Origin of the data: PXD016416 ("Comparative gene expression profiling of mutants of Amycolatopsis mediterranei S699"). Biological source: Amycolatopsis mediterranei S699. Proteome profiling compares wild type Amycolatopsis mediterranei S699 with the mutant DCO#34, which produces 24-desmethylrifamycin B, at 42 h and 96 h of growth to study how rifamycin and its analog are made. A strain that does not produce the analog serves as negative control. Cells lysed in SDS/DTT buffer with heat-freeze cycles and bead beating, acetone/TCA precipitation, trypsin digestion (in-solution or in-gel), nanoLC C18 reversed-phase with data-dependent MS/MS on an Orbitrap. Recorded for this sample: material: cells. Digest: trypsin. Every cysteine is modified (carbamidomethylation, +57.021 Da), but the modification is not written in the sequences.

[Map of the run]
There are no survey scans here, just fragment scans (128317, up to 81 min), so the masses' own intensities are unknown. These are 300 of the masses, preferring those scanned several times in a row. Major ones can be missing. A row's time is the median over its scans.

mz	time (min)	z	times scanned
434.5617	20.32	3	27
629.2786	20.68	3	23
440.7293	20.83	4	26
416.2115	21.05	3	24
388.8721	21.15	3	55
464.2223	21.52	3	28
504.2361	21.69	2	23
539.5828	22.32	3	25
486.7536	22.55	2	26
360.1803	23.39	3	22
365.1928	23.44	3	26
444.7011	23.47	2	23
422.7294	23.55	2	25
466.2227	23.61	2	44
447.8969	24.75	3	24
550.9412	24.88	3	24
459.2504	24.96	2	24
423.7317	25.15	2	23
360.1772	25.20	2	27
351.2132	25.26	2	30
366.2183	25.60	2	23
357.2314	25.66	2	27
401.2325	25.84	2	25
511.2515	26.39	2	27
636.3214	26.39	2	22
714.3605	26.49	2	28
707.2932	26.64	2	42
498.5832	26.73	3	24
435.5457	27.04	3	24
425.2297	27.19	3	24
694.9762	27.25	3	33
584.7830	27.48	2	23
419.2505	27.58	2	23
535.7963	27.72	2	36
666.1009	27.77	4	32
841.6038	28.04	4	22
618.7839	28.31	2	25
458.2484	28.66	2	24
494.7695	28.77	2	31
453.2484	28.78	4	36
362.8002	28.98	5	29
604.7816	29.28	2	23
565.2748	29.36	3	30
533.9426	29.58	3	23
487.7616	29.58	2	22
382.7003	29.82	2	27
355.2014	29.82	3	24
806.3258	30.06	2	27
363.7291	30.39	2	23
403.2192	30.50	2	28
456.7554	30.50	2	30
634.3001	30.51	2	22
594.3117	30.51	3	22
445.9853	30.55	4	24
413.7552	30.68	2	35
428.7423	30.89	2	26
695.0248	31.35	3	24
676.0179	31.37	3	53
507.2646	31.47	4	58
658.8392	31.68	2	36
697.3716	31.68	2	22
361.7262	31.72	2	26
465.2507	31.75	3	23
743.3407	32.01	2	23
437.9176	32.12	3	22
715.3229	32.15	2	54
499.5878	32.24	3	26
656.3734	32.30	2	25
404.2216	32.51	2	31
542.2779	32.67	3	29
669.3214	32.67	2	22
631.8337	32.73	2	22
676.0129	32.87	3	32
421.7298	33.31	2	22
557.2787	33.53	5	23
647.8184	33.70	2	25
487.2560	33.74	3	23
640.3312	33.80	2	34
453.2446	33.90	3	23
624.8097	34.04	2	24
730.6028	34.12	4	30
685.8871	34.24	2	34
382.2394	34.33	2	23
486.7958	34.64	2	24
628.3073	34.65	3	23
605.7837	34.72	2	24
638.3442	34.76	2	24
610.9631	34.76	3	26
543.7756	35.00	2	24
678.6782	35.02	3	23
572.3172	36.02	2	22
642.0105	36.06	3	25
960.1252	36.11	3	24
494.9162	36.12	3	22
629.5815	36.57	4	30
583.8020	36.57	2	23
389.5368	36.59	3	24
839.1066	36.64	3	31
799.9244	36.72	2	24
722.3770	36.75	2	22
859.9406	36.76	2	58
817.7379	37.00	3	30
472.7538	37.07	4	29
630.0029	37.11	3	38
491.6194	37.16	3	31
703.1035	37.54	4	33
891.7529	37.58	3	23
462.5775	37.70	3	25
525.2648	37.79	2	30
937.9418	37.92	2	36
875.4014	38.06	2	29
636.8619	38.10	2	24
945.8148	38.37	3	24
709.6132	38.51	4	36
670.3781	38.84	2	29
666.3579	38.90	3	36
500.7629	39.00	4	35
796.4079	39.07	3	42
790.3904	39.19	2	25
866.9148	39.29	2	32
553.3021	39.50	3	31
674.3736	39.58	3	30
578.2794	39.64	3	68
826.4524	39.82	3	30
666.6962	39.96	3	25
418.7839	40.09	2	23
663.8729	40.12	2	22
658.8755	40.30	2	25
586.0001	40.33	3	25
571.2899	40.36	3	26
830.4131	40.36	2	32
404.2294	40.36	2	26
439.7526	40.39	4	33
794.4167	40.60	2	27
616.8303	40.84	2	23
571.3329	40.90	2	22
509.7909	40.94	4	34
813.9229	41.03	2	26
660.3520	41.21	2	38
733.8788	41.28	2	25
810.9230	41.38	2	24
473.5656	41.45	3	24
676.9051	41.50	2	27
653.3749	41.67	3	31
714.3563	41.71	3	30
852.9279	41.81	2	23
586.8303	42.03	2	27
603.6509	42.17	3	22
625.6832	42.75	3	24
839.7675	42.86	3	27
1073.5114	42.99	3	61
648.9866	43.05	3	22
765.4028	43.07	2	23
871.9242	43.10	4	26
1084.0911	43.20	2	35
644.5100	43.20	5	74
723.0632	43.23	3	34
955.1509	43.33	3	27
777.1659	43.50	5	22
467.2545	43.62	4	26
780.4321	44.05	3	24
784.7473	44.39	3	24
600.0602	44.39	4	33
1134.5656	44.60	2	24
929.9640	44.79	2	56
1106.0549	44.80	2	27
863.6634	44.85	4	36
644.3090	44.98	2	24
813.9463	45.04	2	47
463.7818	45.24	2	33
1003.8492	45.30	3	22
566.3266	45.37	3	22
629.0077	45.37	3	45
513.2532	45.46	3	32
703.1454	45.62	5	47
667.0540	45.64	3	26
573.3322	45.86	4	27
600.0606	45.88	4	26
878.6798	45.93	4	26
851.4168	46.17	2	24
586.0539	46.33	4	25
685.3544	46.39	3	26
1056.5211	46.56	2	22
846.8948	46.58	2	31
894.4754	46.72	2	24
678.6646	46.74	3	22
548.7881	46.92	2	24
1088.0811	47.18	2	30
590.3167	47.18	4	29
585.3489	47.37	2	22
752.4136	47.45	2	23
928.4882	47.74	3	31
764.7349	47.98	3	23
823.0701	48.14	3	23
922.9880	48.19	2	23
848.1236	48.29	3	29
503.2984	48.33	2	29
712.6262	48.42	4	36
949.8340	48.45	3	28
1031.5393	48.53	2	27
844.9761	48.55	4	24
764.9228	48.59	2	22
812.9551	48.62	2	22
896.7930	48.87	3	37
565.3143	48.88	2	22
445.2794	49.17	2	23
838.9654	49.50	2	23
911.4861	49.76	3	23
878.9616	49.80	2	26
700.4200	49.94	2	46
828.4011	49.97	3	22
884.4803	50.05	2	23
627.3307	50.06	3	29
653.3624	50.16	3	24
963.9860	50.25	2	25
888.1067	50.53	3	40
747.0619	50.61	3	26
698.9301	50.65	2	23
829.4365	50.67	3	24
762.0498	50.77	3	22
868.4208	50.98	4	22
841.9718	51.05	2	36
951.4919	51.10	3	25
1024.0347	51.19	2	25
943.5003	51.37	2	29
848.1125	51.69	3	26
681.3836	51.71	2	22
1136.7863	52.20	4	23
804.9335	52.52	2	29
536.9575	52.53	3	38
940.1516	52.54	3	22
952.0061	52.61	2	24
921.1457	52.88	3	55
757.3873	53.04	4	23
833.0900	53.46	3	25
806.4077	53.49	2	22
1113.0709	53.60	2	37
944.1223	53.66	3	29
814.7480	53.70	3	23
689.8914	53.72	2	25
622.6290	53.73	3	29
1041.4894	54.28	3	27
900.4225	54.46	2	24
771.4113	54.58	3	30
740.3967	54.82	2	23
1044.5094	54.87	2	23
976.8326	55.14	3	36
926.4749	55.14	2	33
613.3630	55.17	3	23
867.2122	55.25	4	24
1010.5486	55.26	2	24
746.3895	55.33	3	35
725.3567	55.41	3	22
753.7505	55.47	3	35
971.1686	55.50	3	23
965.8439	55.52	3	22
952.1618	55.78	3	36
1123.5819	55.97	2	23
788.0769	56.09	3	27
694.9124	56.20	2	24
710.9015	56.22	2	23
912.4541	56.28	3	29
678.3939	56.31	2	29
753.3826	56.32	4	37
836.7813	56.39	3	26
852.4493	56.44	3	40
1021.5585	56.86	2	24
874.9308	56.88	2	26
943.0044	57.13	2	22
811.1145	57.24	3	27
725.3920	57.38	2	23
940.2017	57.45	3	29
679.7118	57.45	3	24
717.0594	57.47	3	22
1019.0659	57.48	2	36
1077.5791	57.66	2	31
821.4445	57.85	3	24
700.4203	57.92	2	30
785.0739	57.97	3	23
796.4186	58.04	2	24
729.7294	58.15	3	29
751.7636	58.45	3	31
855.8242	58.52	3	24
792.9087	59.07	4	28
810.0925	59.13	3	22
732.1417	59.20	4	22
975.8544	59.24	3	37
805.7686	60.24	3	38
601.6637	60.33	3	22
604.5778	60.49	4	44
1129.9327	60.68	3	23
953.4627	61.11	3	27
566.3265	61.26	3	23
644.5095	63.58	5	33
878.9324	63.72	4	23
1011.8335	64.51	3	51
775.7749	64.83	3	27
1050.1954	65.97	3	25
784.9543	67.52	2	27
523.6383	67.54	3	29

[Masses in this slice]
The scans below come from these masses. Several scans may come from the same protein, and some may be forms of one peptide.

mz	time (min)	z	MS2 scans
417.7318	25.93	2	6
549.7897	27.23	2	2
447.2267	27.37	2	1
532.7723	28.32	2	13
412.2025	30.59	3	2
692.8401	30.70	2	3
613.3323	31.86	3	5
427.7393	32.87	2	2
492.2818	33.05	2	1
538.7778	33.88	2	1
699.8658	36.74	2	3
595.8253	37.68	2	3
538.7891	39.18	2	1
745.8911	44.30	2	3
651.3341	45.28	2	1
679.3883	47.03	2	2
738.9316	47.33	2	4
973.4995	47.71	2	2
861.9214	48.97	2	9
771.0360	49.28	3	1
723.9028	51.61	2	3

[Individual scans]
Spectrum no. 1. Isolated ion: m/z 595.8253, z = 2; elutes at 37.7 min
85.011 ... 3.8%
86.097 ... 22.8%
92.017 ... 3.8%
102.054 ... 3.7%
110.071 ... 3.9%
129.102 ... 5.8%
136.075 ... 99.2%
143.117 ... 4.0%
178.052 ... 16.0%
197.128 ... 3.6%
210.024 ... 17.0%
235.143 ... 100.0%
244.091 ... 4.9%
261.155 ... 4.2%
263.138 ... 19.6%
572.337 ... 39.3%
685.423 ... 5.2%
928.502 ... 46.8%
Suggested sequence: YVGGELPTLNK
Match confidence: highly likely, 90%
Source protein: Transcription-repair-coupling factor (mfd, A0A9R0P5Z1)
Labelled peaks: [(261.155, "y2"), (572.337, "y5"), (685.423, "y6"), (928.502, "y9"), (263.138, "b2"), (129.102, "y1-H2O"), (235.143, "a2"), (244.091, "internal GGE"), (86.097, "immonium L/I"), (102.054, "immonium E"), (136.075, "immonium Y")]

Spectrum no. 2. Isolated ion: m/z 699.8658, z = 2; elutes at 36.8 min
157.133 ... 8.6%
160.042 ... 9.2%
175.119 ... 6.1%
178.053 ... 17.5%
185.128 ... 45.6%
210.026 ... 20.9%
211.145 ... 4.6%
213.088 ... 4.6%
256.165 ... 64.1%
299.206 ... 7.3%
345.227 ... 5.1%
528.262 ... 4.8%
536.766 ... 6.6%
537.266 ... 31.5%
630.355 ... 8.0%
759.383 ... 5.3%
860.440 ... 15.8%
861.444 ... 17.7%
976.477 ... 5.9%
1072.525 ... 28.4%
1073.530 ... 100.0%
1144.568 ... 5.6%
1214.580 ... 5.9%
Suggested sequence: IAAAPDTEGLDAVR
Match confidence: almost certain, 99%
Source protein: Transcription-repair-coupling factor (mfd, A0A9R0P5Z1)
Labelled peaks: [(175.119, "y1"), (345.227, "y3"), (630.355, "y6"), (860.440, "y8"), (1072.525, "y10"), (536.766, "y10²⁺"), (185.128, "b2"), (256.165, "b3"), (157.133, "a2"), (213.088, "internal PD")]

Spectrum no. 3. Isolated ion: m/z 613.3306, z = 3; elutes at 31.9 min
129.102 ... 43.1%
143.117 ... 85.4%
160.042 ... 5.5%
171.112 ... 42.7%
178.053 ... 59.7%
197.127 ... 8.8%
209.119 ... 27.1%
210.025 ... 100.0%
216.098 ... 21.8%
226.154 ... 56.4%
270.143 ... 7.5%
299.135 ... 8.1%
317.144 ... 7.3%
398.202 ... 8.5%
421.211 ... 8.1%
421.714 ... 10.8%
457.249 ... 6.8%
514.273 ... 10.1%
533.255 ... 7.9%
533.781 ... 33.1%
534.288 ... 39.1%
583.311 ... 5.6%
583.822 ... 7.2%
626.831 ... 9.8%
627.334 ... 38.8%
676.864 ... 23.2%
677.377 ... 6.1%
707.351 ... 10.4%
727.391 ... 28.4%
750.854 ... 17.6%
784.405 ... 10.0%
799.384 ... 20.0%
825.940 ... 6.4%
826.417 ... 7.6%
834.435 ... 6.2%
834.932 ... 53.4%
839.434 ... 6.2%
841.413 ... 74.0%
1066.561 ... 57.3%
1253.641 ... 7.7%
Suggested sequence: AVTNTVSVPKPTEGPAGGR
Match confidence: highly likely, 90%
Source protein: Transcription-repair-coupling factor (mfd, A0A9R0P5Z1)
Labelled peaks: [(457.249, "y5"), (514.273, "y6"), (841.413, "y9"), (421.211, "y9²⁺"), (1066.561, "y11"), (533.781, "y11²⁺"), (583.311, "y12²⁺"), (626.831, "y13²⁺"), (834.435, "y17²⁺"), (171.112, "b2"), (143.117, "a2"), (299.135, "internal TNT-H2O"), (317.144, "internal TNT")]

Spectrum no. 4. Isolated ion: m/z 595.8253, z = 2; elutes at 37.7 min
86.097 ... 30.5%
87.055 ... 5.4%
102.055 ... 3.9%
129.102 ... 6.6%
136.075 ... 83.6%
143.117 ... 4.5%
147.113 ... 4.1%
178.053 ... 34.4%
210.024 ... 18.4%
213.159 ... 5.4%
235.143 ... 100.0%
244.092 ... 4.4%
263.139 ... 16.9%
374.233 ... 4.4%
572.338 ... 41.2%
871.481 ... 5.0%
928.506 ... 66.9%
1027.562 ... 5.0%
Same precursor as scan 1 and at about the same time. The peaks in common include that scan's b2, y5 and y9.
Suggested sequence: YVGGELPTLNK
Match confidence: almost certain, 99%
Source protein: Transcription-repair-coupling factor (mfd, A0A9R0P5Z1)
Labelled peaks: [(147.113, "y1"), (374.233, "y3"), (572.338, "y5"), (871.481, "y8"), (928.506, "y9"), (1027.562, "y10"), (263.139, "b2"), (129.102, "y1-H2O"), (235.143, "a2"), (244.092, "internal GGE"), (86.097, "immonium L/I"), (87.055, "immonium N"), (102.055, "immonium E"), (136.075, "immonium Y")]

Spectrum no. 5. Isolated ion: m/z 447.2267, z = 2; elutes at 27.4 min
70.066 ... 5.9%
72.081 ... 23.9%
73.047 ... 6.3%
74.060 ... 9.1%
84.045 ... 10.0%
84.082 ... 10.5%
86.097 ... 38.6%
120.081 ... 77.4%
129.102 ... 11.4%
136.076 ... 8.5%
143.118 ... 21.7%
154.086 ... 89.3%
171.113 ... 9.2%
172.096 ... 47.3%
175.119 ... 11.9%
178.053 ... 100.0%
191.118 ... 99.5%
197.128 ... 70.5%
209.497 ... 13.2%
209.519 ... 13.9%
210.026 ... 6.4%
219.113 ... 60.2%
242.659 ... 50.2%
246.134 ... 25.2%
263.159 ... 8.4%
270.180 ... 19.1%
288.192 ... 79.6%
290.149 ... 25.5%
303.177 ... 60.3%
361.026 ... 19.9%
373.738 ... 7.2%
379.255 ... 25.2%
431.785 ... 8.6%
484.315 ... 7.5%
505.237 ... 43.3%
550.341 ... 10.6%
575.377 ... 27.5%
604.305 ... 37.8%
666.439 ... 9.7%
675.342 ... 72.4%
Suggested sequence: AFAVSDQR
Match confidence: almost certain, 99%
Source protein: Transcription-repair-coupling factor (mfd, A0A9R0P5Z1)
Labelled peaks: [(175.119, "y1"), (303.177, "y2"), (505.237, "y4"), (604.305, "y5"), (675.342, "y6"), (219.113, "b2"), (290.149, "b3"), (191.118, "a2"), (72.081, "immonium V"), (84.045, "immonium Q-NH3"), (120.081, "immonium F")]

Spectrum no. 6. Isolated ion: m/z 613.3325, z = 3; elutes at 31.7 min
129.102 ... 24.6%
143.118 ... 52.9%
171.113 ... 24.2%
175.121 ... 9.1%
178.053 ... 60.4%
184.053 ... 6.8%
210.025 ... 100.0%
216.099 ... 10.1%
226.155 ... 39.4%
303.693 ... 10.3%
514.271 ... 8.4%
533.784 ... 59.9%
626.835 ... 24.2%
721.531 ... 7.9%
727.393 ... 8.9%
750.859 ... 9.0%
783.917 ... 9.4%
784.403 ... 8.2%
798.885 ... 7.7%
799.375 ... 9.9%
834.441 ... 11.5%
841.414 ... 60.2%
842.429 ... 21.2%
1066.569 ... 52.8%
Same precursor as scan 3 and at about the same time. The peaks in common include that scan's b2, y6, y9, y11, y11²⁺, y13²⁺ and y17²⁺.
Suggested sequence: AVTNTVSVPKPTEGPAGGR
Match confidence: highly likely, 90%
Source protein: Transcription-repair-coupling factor (mfd, A0A9R0P5Z1)
Labelled peaks: [(175.121, "y1"), (514.271, "y6"), (841.414, "y9"), (1066.569, "y11"), (533.784, "y11²⁺"), (626.835, "y13²⁺"), (783.917, "y16²⁺"), (834.441, "y17²⁺"), (171.113, "b2"), (143.118, "a2"), (216.099, "internal TN"), (226.155, "internal PK")]

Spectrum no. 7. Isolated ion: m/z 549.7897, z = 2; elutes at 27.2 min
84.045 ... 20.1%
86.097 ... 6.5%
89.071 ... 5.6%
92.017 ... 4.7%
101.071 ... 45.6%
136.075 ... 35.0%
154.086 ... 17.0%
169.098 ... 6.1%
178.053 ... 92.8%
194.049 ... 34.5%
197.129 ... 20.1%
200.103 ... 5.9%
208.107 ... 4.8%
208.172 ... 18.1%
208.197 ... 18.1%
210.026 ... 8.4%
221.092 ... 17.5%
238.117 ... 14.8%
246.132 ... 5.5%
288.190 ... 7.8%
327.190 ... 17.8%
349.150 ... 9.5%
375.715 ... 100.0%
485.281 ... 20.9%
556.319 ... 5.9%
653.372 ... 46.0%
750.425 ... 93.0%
Suggested sequence: YGQPPAPVNR
Match confidence: almost certain, 99%
Source protein: Transcription-repair-coupling factor (mfd, A0A9R0P5Z1)
Labelled peaks: [(485.281, "y4"), (556.319, "y5"), (653.372, "y6"), (327.190, "y6²⁺"), (750.425, "y7"), (375.715, "y7²⁺"), (221.092, "b2"), (349.150, "b3"), (169.098, "internal PA"), (197.129, "internal PV"), (84.045, "immonium Q-NH3"), (101.071, "immonium Q"), (136.075, "immonium Y")]

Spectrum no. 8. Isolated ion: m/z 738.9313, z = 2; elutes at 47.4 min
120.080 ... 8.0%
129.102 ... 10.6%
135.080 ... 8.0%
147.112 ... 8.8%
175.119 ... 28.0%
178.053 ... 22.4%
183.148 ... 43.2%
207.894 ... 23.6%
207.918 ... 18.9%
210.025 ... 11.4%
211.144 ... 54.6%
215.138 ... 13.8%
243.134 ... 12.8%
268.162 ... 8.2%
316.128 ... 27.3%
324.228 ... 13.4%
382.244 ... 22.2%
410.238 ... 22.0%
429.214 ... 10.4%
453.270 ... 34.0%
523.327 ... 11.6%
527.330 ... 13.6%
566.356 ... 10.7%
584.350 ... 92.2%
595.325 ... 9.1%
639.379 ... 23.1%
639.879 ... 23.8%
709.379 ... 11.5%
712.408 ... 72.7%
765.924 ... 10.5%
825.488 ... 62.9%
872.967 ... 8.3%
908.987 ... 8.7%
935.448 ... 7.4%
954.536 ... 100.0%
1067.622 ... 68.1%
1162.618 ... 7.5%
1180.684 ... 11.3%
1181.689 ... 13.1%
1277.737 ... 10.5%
Suggested sequence: AGAPLLELQGPIAAR
Match confidence: almost certain, 99%
Source protein: Transcription-repair-coupling factor (mfd, A0A9R0P5Z1)
Labelled peaks: [(175.119, "y1"), (527.330, "y5"), (584.350, "y6"), (712.408, "y7"), (825.488, "y8"), (954.536, "y9"), (1067.622, "y10"), (1180.684, "y11"), (1277.737, "y12"), (639.379, "y12²⁺"), (410.238, "b5"), (523.327, "b6"), (382.244, "a5"), (183.148, "internal PL-CO"), (211.144, "internal PL"), (215.138, "internal LE-CO"), (243.134, "internal LE"), (268.162, "internal GPI"), (324.228, "internal PLL"), (453.270, "internal PLLE"), (566.356, "internal PLLEL"), (639.879, "y12²⁺ M+1"), (1181.689, "y11 M+1")]

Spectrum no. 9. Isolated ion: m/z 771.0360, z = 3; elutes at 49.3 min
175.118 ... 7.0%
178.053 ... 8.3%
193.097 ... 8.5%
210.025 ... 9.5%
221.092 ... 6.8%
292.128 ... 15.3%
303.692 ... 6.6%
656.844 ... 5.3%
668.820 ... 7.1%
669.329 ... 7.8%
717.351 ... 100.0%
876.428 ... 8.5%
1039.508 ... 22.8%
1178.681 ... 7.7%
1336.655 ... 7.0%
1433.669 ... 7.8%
Suggested sequence: GYAYFLYPPEAPLTETAHDR
Match confidence: highly likely, 90%
Source protein: Transcription-repair-coupling factor (mfd, A0A9R0P5Z1)
Labelled peaks: [(175.118, "y1"), (1039.508, "y9"), (1336.655, "y12"), (668.820, "y12²⁺"), (717.351, "y13²⁺"), (221.092, "b2"), (292.128, "b3"), (193.097, "a2")]

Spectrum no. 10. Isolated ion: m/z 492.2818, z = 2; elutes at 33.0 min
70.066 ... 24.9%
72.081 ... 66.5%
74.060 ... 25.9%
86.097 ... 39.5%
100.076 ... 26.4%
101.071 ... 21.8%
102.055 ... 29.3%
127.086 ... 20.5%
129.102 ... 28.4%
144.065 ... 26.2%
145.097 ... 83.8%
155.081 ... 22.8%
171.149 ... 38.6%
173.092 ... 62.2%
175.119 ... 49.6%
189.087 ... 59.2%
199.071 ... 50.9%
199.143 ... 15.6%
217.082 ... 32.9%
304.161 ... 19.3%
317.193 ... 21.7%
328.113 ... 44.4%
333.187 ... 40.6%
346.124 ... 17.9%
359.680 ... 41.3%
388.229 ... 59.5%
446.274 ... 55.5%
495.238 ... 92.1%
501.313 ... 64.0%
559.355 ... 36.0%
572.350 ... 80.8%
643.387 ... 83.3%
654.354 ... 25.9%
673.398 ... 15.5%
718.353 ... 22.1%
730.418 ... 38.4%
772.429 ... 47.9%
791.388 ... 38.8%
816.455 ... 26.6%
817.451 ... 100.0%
Suggested sequence: none found

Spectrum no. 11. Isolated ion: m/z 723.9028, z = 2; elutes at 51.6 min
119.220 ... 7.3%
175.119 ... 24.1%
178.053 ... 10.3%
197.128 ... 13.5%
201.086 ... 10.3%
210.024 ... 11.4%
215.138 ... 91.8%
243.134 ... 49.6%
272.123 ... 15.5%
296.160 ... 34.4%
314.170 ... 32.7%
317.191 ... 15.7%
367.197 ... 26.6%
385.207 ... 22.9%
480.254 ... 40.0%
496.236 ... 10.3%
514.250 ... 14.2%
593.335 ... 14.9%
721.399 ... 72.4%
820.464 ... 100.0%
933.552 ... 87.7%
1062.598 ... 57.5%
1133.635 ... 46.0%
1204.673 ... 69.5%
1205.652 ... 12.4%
Suggested sequence: EIAAELVQLYAAR
Match confidence: almost certain, 99%
Source protein: Transcription-repair-coupling factor (mfd, A0A9R0P5Z1)
Labelled peaks: [(175.119, "y1"), (317.191, "y3"), (480.254, "y4"), (593.335, "y5"), (721.399, "y6"), (820.464, "y7"), (933.552, "y8"), (1062.598, "y9"), (1133.635, "y10"), (1204.673, "y11"), (243.134, "b2"), (314.170, "b3"), (385.207, "b4"), (514.250, "b5"), (296.160, "b3-H2O"), (367.197, "b4-H2O"), (496.236, "b5-H2O"), (215.138, "a2"), (201.086, "internal AE"), (272.123, "internal AAE")]

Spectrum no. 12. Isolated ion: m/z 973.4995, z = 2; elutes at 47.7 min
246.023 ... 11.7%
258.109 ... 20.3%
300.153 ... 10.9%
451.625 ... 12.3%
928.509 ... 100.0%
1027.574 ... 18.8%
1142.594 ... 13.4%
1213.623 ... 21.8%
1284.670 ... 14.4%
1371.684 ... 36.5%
Suggested sequence: AVEQFSAADVPASLAGDGLK
Match confidence: highly likely, 90%
Source protein: Transcription-repair-coupling factor (mfd, A0A9R0P5Z1)
Labelled peaks: [(928.509, "y10"), (1027.574, "y11"), (1142.594, "y12"), (1213.623, "y13"), (1284.670, "y14"), (1371.684, "y15"), (300.153, "b3"), (258.109, "internal EQ")]

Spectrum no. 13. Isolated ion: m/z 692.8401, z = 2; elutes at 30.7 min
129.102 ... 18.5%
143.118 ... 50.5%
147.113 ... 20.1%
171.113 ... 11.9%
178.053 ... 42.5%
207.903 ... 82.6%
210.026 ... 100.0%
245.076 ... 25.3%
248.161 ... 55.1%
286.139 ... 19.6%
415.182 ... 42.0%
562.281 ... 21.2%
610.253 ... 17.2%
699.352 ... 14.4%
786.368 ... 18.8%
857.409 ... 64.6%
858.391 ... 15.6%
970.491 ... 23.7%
Suggested sequence: GLDEIASHAQDTK
Match confidence: almost certain, 99%
Source protein: Transcription-repair-coupling factor (mfd, A0A9R0P5Z1)
Labelled peaks: [(147.113, "y1"), (248.161, "y2"), (562.281, "y5"), (786.368, "y7"), (857.409, "y8"), (970.491, "y9"), (171.113, "b2"), (286.139, "b3"), (415.182, "b4"), (129.102, "y1-H2O"), (143.118, "a2"), (245.076, "internal DE")]

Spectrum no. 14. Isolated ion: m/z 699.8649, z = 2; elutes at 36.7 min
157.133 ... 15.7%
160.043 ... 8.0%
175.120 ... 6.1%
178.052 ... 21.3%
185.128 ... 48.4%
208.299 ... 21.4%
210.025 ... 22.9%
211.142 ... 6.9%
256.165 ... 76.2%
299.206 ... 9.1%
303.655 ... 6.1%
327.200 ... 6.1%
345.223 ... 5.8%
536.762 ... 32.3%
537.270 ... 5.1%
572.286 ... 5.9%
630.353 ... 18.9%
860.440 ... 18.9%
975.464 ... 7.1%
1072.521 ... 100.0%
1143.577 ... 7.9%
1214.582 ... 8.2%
Same precursor as scan 2 and at about the same time. Recurring here: that scan's b2, b3, y1, y3, y6, y8, y10 and y10²⁺.
Suggested sequence: IAAAPDTEGLDAVR
Match confidence: almost certain, 99%
Source protein: Transcription-repair-coupling factor (mfd, A0A9R0P5Z1)
Labelled peaks: [(175.120, "y1"), (345.223, "y3"), (630.353, "y6"), (860.440, "y8"), (975.464, "y9"), (1072.521, "y10"), (536.762, "y10²⁺"), (1143.577, "y11"), (572.286, "y11²⁺"), (1214.582, "y12"), (185.128, "b2"), (256.165, "b3"), (327.200, "b4"), (157.133, "a2"), (299.206, "a4")]

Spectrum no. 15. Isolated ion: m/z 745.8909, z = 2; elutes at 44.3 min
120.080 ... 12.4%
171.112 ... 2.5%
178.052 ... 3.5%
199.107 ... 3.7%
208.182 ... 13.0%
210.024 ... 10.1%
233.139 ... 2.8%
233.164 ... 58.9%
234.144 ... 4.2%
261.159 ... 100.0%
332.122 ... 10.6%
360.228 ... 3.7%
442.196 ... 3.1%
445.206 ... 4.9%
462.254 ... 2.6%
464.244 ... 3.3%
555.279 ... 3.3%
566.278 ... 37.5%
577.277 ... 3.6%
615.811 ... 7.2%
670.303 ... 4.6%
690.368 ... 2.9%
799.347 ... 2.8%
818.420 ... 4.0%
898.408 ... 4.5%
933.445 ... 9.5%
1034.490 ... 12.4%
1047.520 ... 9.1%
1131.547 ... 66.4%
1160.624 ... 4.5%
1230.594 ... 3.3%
Suggested sequence: LFVPTDQLDEVSK
Match confidence: almost certain, 99%
Source protein: Transcription-repair-coupling factor (mfd, A0A9R0P5Z1)
Labelled peaks: [(234.144, "y2"), (462.254, "y4"), (577.277, "y5"), (690.368, "y6"), (818.420, "y7"), (933.445, "y8"), (1034.490, "y9"), (1131.547, "y10"), (566.278, "y10²⁺"), (615.811, "y11²⁺"), (261.159, "b2"), (360.228, "b3"), (233.164, "a2"), (171.112, "internal PT-CO"), (199.107, "internal PT"), (555.279, "internal PTDQL"), (670.303, "internal PTDQLD"), (120.080, "immonium F")]

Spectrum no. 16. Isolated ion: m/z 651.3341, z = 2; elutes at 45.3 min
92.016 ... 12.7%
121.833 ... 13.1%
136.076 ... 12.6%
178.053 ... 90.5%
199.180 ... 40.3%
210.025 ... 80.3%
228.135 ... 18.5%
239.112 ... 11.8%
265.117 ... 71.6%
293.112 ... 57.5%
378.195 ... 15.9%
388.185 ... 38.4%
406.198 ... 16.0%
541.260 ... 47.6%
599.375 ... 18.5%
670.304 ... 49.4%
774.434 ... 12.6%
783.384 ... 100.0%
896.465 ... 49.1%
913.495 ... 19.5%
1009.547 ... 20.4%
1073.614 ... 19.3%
Suggested sequence: EYLLLEYGSSK
Match confidence: almost certain, 99%
Source protein: Transcription-repair-coupling factor (mfd, A0A9R0P5Z1)
Labelled peaks: [(378.195, "y4"), (541.260, "y5"), (670.304, "y6"), (783.384, "y7"), (896.465, "y8"), (1009.547, "y9"), (293.112, "b2"), (406.198, "b3"), (388.185, "b3-H2O"), (265.117, "a2"), (136.076, "immonium Y")]

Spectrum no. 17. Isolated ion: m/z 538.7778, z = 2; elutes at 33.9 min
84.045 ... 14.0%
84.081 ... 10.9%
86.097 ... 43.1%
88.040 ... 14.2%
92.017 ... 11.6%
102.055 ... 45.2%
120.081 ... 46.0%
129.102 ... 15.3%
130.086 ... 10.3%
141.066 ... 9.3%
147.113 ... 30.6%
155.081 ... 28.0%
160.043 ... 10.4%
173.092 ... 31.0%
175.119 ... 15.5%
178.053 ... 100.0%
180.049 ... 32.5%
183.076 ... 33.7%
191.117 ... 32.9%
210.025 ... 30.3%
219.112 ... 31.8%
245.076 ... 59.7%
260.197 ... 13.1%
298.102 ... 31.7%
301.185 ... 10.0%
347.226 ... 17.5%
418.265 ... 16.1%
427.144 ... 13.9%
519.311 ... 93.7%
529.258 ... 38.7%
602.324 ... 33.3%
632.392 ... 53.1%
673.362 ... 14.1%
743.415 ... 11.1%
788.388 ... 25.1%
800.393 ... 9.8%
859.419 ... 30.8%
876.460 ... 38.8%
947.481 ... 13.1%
Suggested sequence: EADELTASLK
Match confidence: almost certain, 99%
Source protein: Transcription-repair-coupling factor (mfd, A0A9R0P5Z1)
Labelled peaks: [(147.113, "y1"), (260.197, "y2"), (347.226, "y3"), (418.265, "y4"), (519.311, "y5"), (632.392, "y6"), (876.460, "y8"), (129.102, "y1-H2O"), (130.086, "y1-NH3"), (743.415, "y7-H2O"), (183.076, "b2-H2O"), (298.102, "b3-H2O"), (427.144, "b4-H2O"), (102.055, "a1"), (173.092, "a2"), (245.076, "internal DE"), (84.045, "immonium E-H2O"), (84.081, "immonium K-NH3"), (86.097, "immonium L/I"), (88.040, "immonium D")]
Likely also present: AFADAGIDAAR (2+), giving y1 175.119, b2 219.112, y6 602.324, y7 673.362, y8 788.388, y9 859.419

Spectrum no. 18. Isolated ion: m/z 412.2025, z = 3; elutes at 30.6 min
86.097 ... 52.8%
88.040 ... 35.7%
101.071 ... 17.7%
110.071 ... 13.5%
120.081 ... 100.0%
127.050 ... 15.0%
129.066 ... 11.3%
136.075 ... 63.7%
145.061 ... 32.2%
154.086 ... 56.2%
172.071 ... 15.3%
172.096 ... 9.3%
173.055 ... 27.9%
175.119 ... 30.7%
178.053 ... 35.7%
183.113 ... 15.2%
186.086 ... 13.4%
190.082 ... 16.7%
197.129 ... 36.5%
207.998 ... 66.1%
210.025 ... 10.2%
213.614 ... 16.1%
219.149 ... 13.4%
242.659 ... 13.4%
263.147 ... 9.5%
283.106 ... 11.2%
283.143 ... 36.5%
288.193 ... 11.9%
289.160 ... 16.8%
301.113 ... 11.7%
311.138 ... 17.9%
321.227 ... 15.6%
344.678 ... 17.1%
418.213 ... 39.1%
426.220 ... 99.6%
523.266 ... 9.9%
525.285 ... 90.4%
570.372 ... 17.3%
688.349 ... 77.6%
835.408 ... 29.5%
Suggested sequence: DGQVFYVHNR
Match confidence: almost certain, 99%
Source protein: Transcription-repair-coupling factor (mfd, A0A9R0P5Z1)
Labelled peaks: [(175.119, "y1"), (289.160, "y2"), (426.220, "y3"), (213.614, "y3²⁺"), (525.285, "y4"), (263.147, "y4²⁺"), (688.349, "y5"), (344.678, "y5²⁺"), (835.408, "y6"), (418.213, "y6²⁺"), (173.055, "b2"), (301.113, "b3"), (523.266, "y8-NH3²⁺"), (283.106, "b3-H2O"), (88.040, "a1"), (145.061, "a2"), (186.086, "internal GQ"), (283.143, "internal FY-CO"), (311.138, "internal FY"), (101.071, "immonium Q"), (110.071, "immonium H"), (120.081, "immonium F"), (136.075, "immonium Y")]

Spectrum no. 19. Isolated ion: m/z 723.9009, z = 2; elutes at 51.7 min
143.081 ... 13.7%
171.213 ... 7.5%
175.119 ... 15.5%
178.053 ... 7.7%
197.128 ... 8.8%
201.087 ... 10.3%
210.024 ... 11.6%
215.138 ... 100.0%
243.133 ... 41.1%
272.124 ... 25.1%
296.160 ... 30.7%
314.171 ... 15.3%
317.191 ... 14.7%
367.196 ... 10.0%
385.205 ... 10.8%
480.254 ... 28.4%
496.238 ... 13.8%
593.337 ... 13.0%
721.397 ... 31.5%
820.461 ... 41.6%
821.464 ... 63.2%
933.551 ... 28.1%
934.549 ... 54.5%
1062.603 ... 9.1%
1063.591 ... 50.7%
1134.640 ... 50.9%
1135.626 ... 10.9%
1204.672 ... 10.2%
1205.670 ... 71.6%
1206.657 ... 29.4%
Same precursor as scan 11 and at about the same time. Recurring here: that scan's y3, y4, y5, y6, y7, y8, y9 and y11.
Suggested sequence: EIAAELVQLYAAR
Match confidence: almost certain, 99%
Source protein: Transcription-repair-coupling factor (mfd, A0A9R0P5Z1)
Labelled peaks: [(175.119, "y1"), (317.191, "y3"), (480.254, "y4"), (593.337, "y5"), (721.397, "y6"), (820.461, "y7"), (933.551, "y8"), (1062.603, "y9"), (1204.672, "y11"), (243.133, "b2"), (314.171, "b3"), (385.205, "b4"), (296.160, "b3-H2O"), (367.196, "b4-H2O"), (496.238, "b5-H2O"), (215.138, "a2"), (143.081, "internal AA"), (201.087, "internal AE"), (272.124, "internal AAE")]

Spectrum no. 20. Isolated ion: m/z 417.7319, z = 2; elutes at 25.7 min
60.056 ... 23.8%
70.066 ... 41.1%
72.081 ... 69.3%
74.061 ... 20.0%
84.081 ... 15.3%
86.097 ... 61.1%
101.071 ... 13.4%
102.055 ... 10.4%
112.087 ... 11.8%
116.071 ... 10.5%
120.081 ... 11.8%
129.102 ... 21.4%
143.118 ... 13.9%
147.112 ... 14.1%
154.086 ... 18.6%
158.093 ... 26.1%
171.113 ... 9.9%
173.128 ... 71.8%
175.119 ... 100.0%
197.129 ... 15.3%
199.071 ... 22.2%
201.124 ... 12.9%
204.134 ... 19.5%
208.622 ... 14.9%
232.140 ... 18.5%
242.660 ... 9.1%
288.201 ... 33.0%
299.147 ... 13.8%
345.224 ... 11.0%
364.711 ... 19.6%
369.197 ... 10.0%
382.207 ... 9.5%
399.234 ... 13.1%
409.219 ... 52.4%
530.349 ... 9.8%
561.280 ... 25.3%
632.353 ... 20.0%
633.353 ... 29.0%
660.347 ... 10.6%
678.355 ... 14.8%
Suggested sequence: RGEFAVR
Match confidence: highly likely, 95%
Source protein: Transcription-repair-coupling factor (mfd, A0A9R0P5Z1)
Labelled peaks: [(175.119, "y1"), (345.224, "y3"), (678.355, "y6"), (561.280, "b5"), (660.347, "b6"), (158.093, "y1-NH3"), (632.353, "a6"), (409.219, "precursor-NH3²⁺"), (72.081, "immonium V"), (102.055, "immonium E"), (112.087, "immonium R-NH3"), (120.081, "immonium F")]

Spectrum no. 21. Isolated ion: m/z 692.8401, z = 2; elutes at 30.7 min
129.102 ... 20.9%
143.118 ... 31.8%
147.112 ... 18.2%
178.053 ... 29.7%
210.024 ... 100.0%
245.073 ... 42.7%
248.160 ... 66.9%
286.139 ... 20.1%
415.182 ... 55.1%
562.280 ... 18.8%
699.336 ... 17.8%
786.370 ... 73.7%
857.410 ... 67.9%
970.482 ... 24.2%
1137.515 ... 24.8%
The same precursor as scan 13 and at about the same time. Recurring here: scan 13's b3, b4, y1, y2, y5, y7, y8 and y9.
Suggested sequence: GLDEIASHAQDTK
Match confidence: almost certain, 99%
Source protein: Transcription-repair-coupling factor (mfd, A0A9R0P5Z1)
Labelled peaks: [(147.112, "y1"), (248.160, "y2"), (562.280, "y5"), (699.336, "y6"), (786.370, "y7"), (857.410, "y8"), (970.482, "y9"), (286.139, "b3"), (415.182, "b4"), (1137.515, "b11"), (129.102, "y1-H2O"), (143.118, "a2")]

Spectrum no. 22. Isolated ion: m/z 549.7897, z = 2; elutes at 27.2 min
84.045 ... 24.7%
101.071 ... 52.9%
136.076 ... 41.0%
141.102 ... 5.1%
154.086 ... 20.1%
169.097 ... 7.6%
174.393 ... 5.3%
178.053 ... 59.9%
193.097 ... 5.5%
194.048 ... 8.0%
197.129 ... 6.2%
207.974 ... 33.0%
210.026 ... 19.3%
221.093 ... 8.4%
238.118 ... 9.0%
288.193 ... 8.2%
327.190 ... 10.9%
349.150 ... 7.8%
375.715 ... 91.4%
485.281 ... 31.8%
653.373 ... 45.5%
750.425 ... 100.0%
The same precursor as scan 7 and at about the same time. Recurring here: that scan's b2, b3, y4, y6, y6²⁺, y7 and y7²⁺.
Suggested sequence: YGQPPAPVNR
Match confidence: highly likely, 90%
Source protein: Transcription-repair-coupling factor (mfd, A0A9R0P5Z1)
Labelled peaks: [(485.281, "y4"), (653.373, "y6"), (327.190, "y6²⁺"), (750.425, "y7"), (375.715, "y7²⁺"), (221.093, "b2"), (349.150, "b3"), (193.097, "a2"), (141.102, "internal PA-CO"), (169.097, "internal PA"), (197.129, "internal PV"), (84.045, "immonium Q-NH3"), (101.071, "immonium Q"), (136.076, "immonium Y")]

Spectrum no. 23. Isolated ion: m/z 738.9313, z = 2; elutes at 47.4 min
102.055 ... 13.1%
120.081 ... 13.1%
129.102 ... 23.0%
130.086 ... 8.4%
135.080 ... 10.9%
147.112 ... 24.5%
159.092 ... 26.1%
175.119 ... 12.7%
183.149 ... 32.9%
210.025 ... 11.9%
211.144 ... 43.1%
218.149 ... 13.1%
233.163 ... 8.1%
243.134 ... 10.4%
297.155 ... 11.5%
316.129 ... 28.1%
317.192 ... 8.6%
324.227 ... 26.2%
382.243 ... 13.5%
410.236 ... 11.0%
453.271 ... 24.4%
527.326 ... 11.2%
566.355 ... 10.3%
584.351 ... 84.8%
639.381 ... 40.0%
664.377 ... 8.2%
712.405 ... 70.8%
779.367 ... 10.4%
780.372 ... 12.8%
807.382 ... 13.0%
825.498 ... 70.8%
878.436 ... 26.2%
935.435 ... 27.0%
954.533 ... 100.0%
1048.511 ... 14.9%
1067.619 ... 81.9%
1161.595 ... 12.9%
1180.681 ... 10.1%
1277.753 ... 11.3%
The same precursor as scan 8 and at about the same time. Shared peaks include scan 8's y5, y6, y7, y8, y9, y10, y12 and y12²⁺.
Suggested sequence: AGAPLLELQGPIAAR
Match confidence: almost certain, 99%
Source protein: Transcription-repair-coupling factor (mfd, A0A9R0P5Z1)
Labelled peaks: [(175.119, "y1"), (317.192, "y3"), (527.326, "y5"), (584.351, "y6"), (712.405, "y7"), (825.498, "y8"), (954.533, "y9"), (1067.619, "y10"), (1277.753, "y12"), (639.381, "y12²⁺"), (297.155, "b4"), (410.236, "b5"), (382.243, "a5"), (183.149, "internal PL-CO"), (211.144, "internal PL"), (243.134, "internal LE"), (324.227, "internal PLL"), (453.271, "internal PLLE"), (566.355, "internal PLLEL"), (102.055, "immonium E")]

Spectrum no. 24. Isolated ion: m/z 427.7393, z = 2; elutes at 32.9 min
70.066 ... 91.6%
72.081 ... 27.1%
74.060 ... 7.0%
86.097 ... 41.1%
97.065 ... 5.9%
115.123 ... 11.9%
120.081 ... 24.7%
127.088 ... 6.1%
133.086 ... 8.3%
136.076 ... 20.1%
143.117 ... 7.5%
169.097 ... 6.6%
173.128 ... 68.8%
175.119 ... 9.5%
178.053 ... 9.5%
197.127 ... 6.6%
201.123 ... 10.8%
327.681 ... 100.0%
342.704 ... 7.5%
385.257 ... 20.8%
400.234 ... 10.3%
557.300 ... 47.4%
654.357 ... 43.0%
Suggested sequence: SLPGDIPR
Match confidence: highly likely, 95%
Source protein: Transcription-repair-coupling factor (mfd, A0A9R0P5Z1)
Labelled peaks: [(175.119, "y1"), (385.257, "y3"), (557.300, "y5"), (654.357, "y6"), (327.681, "y6²⁺"), (201.123, "b2"), (173.128, "a2"), (70.066, "immonium P"), (86.097, "immonium L/I")]

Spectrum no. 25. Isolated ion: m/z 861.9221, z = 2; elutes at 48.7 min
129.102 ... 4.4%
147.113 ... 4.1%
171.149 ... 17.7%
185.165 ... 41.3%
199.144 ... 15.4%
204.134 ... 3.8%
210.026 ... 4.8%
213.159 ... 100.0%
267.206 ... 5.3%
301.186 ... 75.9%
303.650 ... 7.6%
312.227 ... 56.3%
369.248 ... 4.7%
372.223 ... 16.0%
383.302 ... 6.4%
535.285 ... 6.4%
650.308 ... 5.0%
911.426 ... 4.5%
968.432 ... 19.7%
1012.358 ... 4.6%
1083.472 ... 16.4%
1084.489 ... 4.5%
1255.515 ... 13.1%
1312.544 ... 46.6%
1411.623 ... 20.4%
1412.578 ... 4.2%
Suggested sequence: GVPMDRVICGDVGYGK
Match confidence: more likely than not, 65%
Close rivals: other (less likely, 35%)
Source protein: Transcription-repair-coupling factor (mfd, A0A9R0P5Z1), if the peptide is right
Labelled peaks: [(147.113, "y1"), (204.134, "y2"), (968.432, "y9"), (650.308, "b12²⁺"), (129.102, "a2")]

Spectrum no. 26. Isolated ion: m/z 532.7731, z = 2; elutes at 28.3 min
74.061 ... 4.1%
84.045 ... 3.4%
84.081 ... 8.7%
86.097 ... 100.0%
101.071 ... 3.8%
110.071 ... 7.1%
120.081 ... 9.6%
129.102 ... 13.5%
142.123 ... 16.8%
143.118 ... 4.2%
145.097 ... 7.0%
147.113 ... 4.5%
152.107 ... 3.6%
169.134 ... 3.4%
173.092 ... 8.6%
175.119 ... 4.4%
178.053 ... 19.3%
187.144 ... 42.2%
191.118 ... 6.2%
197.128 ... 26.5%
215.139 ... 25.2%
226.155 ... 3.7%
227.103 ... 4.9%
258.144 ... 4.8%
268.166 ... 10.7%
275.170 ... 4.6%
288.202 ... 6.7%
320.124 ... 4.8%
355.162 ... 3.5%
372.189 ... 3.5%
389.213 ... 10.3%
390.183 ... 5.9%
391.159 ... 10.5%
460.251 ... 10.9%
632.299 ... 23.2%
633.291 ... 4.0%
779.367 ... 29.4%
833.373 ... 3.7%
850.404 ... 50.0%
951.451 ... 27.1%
Suggested sequence: ITAEEAFQR
Match confidence: more likely than not, 75%
Close rivals: other (less likely, 25%)
Source protein: Two-component system response regulator (RAM_26530, A0A9R0UAI3), if the peptide is right
Labelled peaks: [(175.119, "y1"), (779.367, "y6"), (390.183, "y6²⁺"), (850.404, "y7"), (951.451, "y8"), (215.139, "b2"), (833.373, "y7-NH3"), (197.128, "b2-H2O"), (268.166, "b3-H2O"), (187.144, "a2"), (145.097, "internal TA-CO"), (173.092, "internal TA"), (74.061, "immonium T"), (84.045, "immonium E-H2O"), (86.097, "immonium L/I"), (101.071, "immonium Q"), (120.081, "immonium F")]

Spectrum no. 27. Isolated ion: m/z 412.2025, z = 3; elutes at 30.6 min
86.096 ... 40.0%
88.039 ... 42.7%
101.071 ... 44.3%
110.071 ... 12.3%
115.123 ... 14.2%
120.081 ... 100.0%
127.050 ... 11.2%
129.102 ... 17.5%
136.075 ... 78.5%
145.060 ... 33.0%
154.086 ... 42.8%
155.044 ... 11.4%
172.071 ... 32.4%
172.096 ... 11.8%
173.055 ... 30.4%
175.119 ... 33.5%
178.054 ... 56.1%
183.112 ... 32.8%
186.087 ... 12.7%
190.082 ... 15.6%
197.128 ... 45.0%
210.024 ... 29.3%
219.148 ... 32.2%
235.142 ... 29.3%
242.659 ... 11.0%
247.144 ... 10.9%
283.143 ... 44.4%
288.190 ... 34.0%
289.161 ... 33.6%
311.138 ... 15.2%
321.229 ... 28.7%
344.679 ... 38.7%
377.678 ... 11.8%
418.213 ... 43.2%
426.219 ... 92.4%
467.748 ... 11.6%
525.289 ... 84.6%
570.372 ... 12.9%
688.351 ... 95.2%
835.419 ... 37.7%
The same precursor as scan 18 and at about the same time. Shared peaks include that scan's y1, y2, y3, y4, y5, y5²⁺, y6 and y6²⁺.
Suggested sequence: DGQVFYVHNR
Match confidence: almost certain, 99%
Source protein: Transcription-repair-coupling factor (mfd, A0A9R0P5Z1)
Labelled peaks: [(175.119, "y1"), (289.161, "y2"), (426.219, "y3"), (525.289, "y4"), (688.351, "y5"), (344.679, "y5²⁺"), (835.419, "y6"), (418.213, "y6²⁺"), (467.748, "y7²⁺"), (173.055, "b2"), (155.044, "b2-H2O"), (88.039, "a1"), (145.060, "a2"), (186.087, "internal GQ"), (219.148, "internal VF-CO"), (247.144, "internal VF"), (283.143, "internal FY-CO"), (311.138, "internal FY"), (101.071, "immonium Q"), (110.071, "immonium H"), (120.081, "immonium F"), (136.075, "immonium Y")]

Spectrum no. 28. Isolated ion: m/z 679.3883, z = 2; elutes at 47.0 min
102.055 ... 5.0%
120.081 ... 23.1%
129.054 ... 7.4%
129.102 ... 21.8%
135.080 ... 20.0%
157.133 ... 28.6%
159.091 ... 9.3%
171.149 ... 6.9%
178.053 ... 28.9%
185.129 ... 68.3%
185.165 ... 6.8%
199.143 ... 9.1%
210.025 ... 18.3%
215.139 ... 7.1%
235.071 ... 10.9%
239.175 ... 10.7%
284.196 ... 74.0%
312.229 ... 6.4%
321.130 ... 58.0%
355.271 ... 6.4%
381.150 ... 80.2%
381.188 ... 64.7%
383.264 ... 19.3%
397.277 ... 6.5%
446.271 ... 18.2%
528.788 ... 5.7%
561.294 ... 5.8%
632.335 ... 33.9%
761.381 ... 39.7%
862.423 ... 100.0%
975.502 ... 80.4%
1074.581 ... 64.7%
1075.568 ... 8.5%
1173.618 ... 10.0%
Suggested sequence: ALVVLTEADLTGR
Match confidence: almost certain, 99%
Source protein: Transcription-repair-coupling factor (mfd, A0A9R0P5Z1)
Labelled peaks: [(446.271, "y4"), (561.294, "y5"), (632.335, "y6"), (761.381, "y7"), (381.188, "y7²⁺"), (862.423, "y8"), (975.502, "y9"), (1074.581, "y10"), (185.129, "b2"), (284.196, "b3"), (383.264, "b4"), (528.788, "y10-H2O²⁺"), (157.133, "a2"), (355.271, "a4"), (171.149, "internal VV-CO"), (199.143, "internal VV"), (215.139, "internal LT"), (312.229, "internal LVV"), (102.055, "immonium E")]

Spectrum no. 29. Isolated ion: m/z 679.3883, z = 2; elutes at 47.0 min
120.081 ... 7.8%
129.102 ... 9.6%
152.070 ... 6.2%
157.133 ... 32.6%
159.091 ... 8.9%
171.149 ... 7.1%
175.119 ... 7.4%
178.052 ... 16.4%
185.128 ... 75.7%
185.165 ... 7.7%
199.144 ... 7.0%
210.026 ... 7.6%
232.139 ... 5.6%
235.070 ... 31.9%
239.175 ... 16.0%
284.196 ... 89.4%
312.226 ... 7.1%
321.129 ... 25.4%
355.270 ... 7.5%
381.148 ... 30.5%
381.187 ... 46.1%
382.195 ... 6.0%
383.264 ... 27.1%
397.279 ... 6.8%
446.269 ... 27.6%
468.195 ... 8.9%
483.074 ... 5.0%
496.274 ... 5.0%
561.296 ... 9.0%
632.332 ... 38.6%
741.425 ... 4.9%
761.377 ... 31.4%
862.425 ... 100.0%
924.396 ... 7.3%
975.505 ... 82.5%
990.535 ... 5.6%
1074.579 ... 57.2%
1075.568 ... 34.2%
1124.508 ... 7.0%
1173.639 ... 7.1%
The same precursor as scan 28 and at about the same time. Shared peaks include scan 28's y4, y5, y6, y7, y7²⁺, y8, y9 and y10.
Suggested sequence: ALVVLTEADLTGR
Match confidence: almost certain, 99%
Source protein: Transcription-repair-coupling factor (mfd, A0A9R0P5Z1)
Labelled peaks: [(175.119, "y1"), (232.139, "y2"), (446.269, "y4"), (561.296, "y5"), (632.332, "y6"), (761.377, "y7"), (381.187, "y7²⁺"), (862.425, "y8"), (975.505, "y9"), (1074.579, "y10"), (1173.639, "y11"), (185.128, "b2"), (284.196, "b3"), (383.264, "b4"), (157.133, "a2"), (355.270, "a4"), (171.149, "internal VV-CO"), (199.144, "internal VV"), (312.226, "internal LVV")]

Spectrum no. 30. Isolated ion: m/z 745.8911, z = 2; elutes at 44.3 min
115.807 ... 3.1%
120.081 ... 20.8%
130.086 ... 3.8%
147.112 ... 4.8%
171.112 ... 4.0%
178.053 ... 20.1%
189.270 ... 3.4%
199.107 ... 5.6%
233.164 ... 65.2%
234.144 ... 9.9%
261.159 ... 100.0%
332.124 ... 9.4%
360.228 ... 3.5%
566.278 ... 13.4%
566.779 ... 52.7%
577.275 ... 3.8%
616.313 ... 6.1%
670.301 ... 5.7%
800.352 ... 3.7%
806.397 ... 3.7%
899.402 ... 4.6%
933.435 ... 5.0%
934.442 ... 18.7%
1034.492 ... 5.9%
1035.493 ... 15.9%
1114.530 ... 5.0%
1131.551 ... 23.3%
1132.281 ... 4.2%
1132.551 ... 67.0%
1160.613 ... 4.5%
Same precursor as scan 15 and at about the same time. Shared peaks include scan 15's b2, b3, y2, y5, y8, y9, y10 and y10²⁺.
Suggested sequence: LFVPTDQLDEVSK
Match confidence: almost certain, 99%
Source protein: Transcription-repair-coupling factor (mfd, A0A9R0P5Z1)
Labelled peaks: [(147.112, "y1"), (234.144, "y2"), (577.275, "y5"), (933.435, "y8"), (1034.492, "y9"), (1131.551, "y10"), (566.278, "y10²⁺"), (261.159, "b2"), (360.228, "b3"), (130.086, "y1-NH3"), (1114.530, "y10-NH3"), (233.164, "a2"), (171.112, "internal PT-CO"), (199.107, "internal PT"), (670.301, "internal PTDQLD"), (120.081, "immonium F")]

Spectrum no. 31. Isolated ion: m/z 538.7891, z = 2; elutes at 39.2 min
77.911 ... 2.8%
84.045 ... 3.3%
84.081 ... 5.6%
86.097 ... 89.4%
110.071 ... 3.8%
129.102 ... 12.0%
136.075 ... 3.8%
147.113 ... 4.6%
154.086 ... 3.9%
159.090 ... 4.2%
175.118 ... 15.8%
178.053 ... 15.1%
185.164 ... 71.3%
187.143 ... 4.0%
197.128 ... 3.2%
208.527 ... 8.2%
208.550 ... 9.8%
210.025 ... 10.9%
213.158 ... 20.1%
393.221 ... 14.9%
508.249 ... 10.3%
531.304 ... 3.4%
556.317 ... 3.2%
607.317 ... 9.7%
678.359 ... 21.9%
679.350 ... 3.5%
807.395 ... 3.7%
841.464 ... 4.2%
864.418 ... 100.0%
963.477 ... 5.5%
Suggested sequence: LVGEAVDAFR
Match confidence: almost certain, 99%
Source protein: Transcription-repair-coupling factor (mfd, A0A9R0P5Z1)
Labelled peaks: [(175.118, "y1"), (393.221, "y3"), (508.249, "y4"), (607.317, "y5"), (678.359, "y6"), (807.395, "y7"), (864.418, "y8"), (963.477, "y9"), (213.158, "b2"), (185.164, "a2"), (84.045, "immonium E-H2O"), (86.097, "immonium L/I")]

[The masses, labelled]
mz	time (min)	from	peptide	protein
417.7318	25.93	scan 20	RGEFAVR	mfd
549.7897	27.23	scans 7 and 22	YGQPPAPVNR	mfd
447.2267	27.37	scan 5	AFAVSDQR	mfd
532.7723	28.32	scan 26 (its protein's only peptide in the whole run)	ITAEEAFQR (uncertain)	Two-component system response regulator (A0A9R0UAI3), if the peptide is right (rests on one peptide)
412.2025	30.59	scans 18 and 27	DGQVFYVHNR	mfd
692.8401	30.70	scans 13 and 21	GLDEIASHAQDTK	mfd
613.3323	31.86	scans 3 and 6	AVTNTVSVPKPTEGPAGGR	mfd
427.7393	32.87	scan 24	SLPGDIPR	mfd
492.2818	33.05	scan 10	unlabelled	-
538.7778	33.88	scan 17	EADELTASLK	mfd
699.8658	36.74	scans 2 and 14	IAAAPDTEGLDAVR	mfd
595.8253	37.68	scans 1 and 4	YVGGELPTLNK	mfd
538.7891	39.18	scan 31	LVGEAVDAFR	mfd
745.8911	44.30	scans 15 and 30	LFVPTDQLDEVSK	mfd
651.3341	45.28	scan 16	EYLLLEYGSSK	mfd
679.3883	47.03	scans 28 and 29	ALVVLTEADLTGR	mfd
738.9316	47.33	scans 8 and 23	AGAPLLELQGPIAAR	mfd
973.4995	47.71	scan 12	AVEQFSAADVPASLAGDGLK	mfd
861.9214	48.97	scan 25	GVPMDRVICGDVGYGK (uncertain)	mfd, if the peptide is right
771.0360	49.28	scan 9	GYAYFLYPPEAPLTETAHDR	mfd
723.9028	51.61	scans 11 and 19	EIAAELVQLYAAR	mfd

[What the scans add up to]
- Scans 1, 2, 3, 4, 5, 6, 7, 8, 9, 11, 12, 13, 14, 15, 16, 17, 18, 19, 20, 21, 22, 23, 24, 27, 28, 29, 30 and 31: 18 peptides of Transcription-repair-coupling factor (mfd, A0A9R0P5Z1). These scans cover residues 21-35, 61-70, 171-177, 206-221, 341-353, 414-433, 458-470, 528-538, 546-569, 588-600, 834-843, 935-954, 1003-1012, 1056-1069, 1076-1085 and 1137-1155 of its 1184 residues. Scan 25 may belong here too.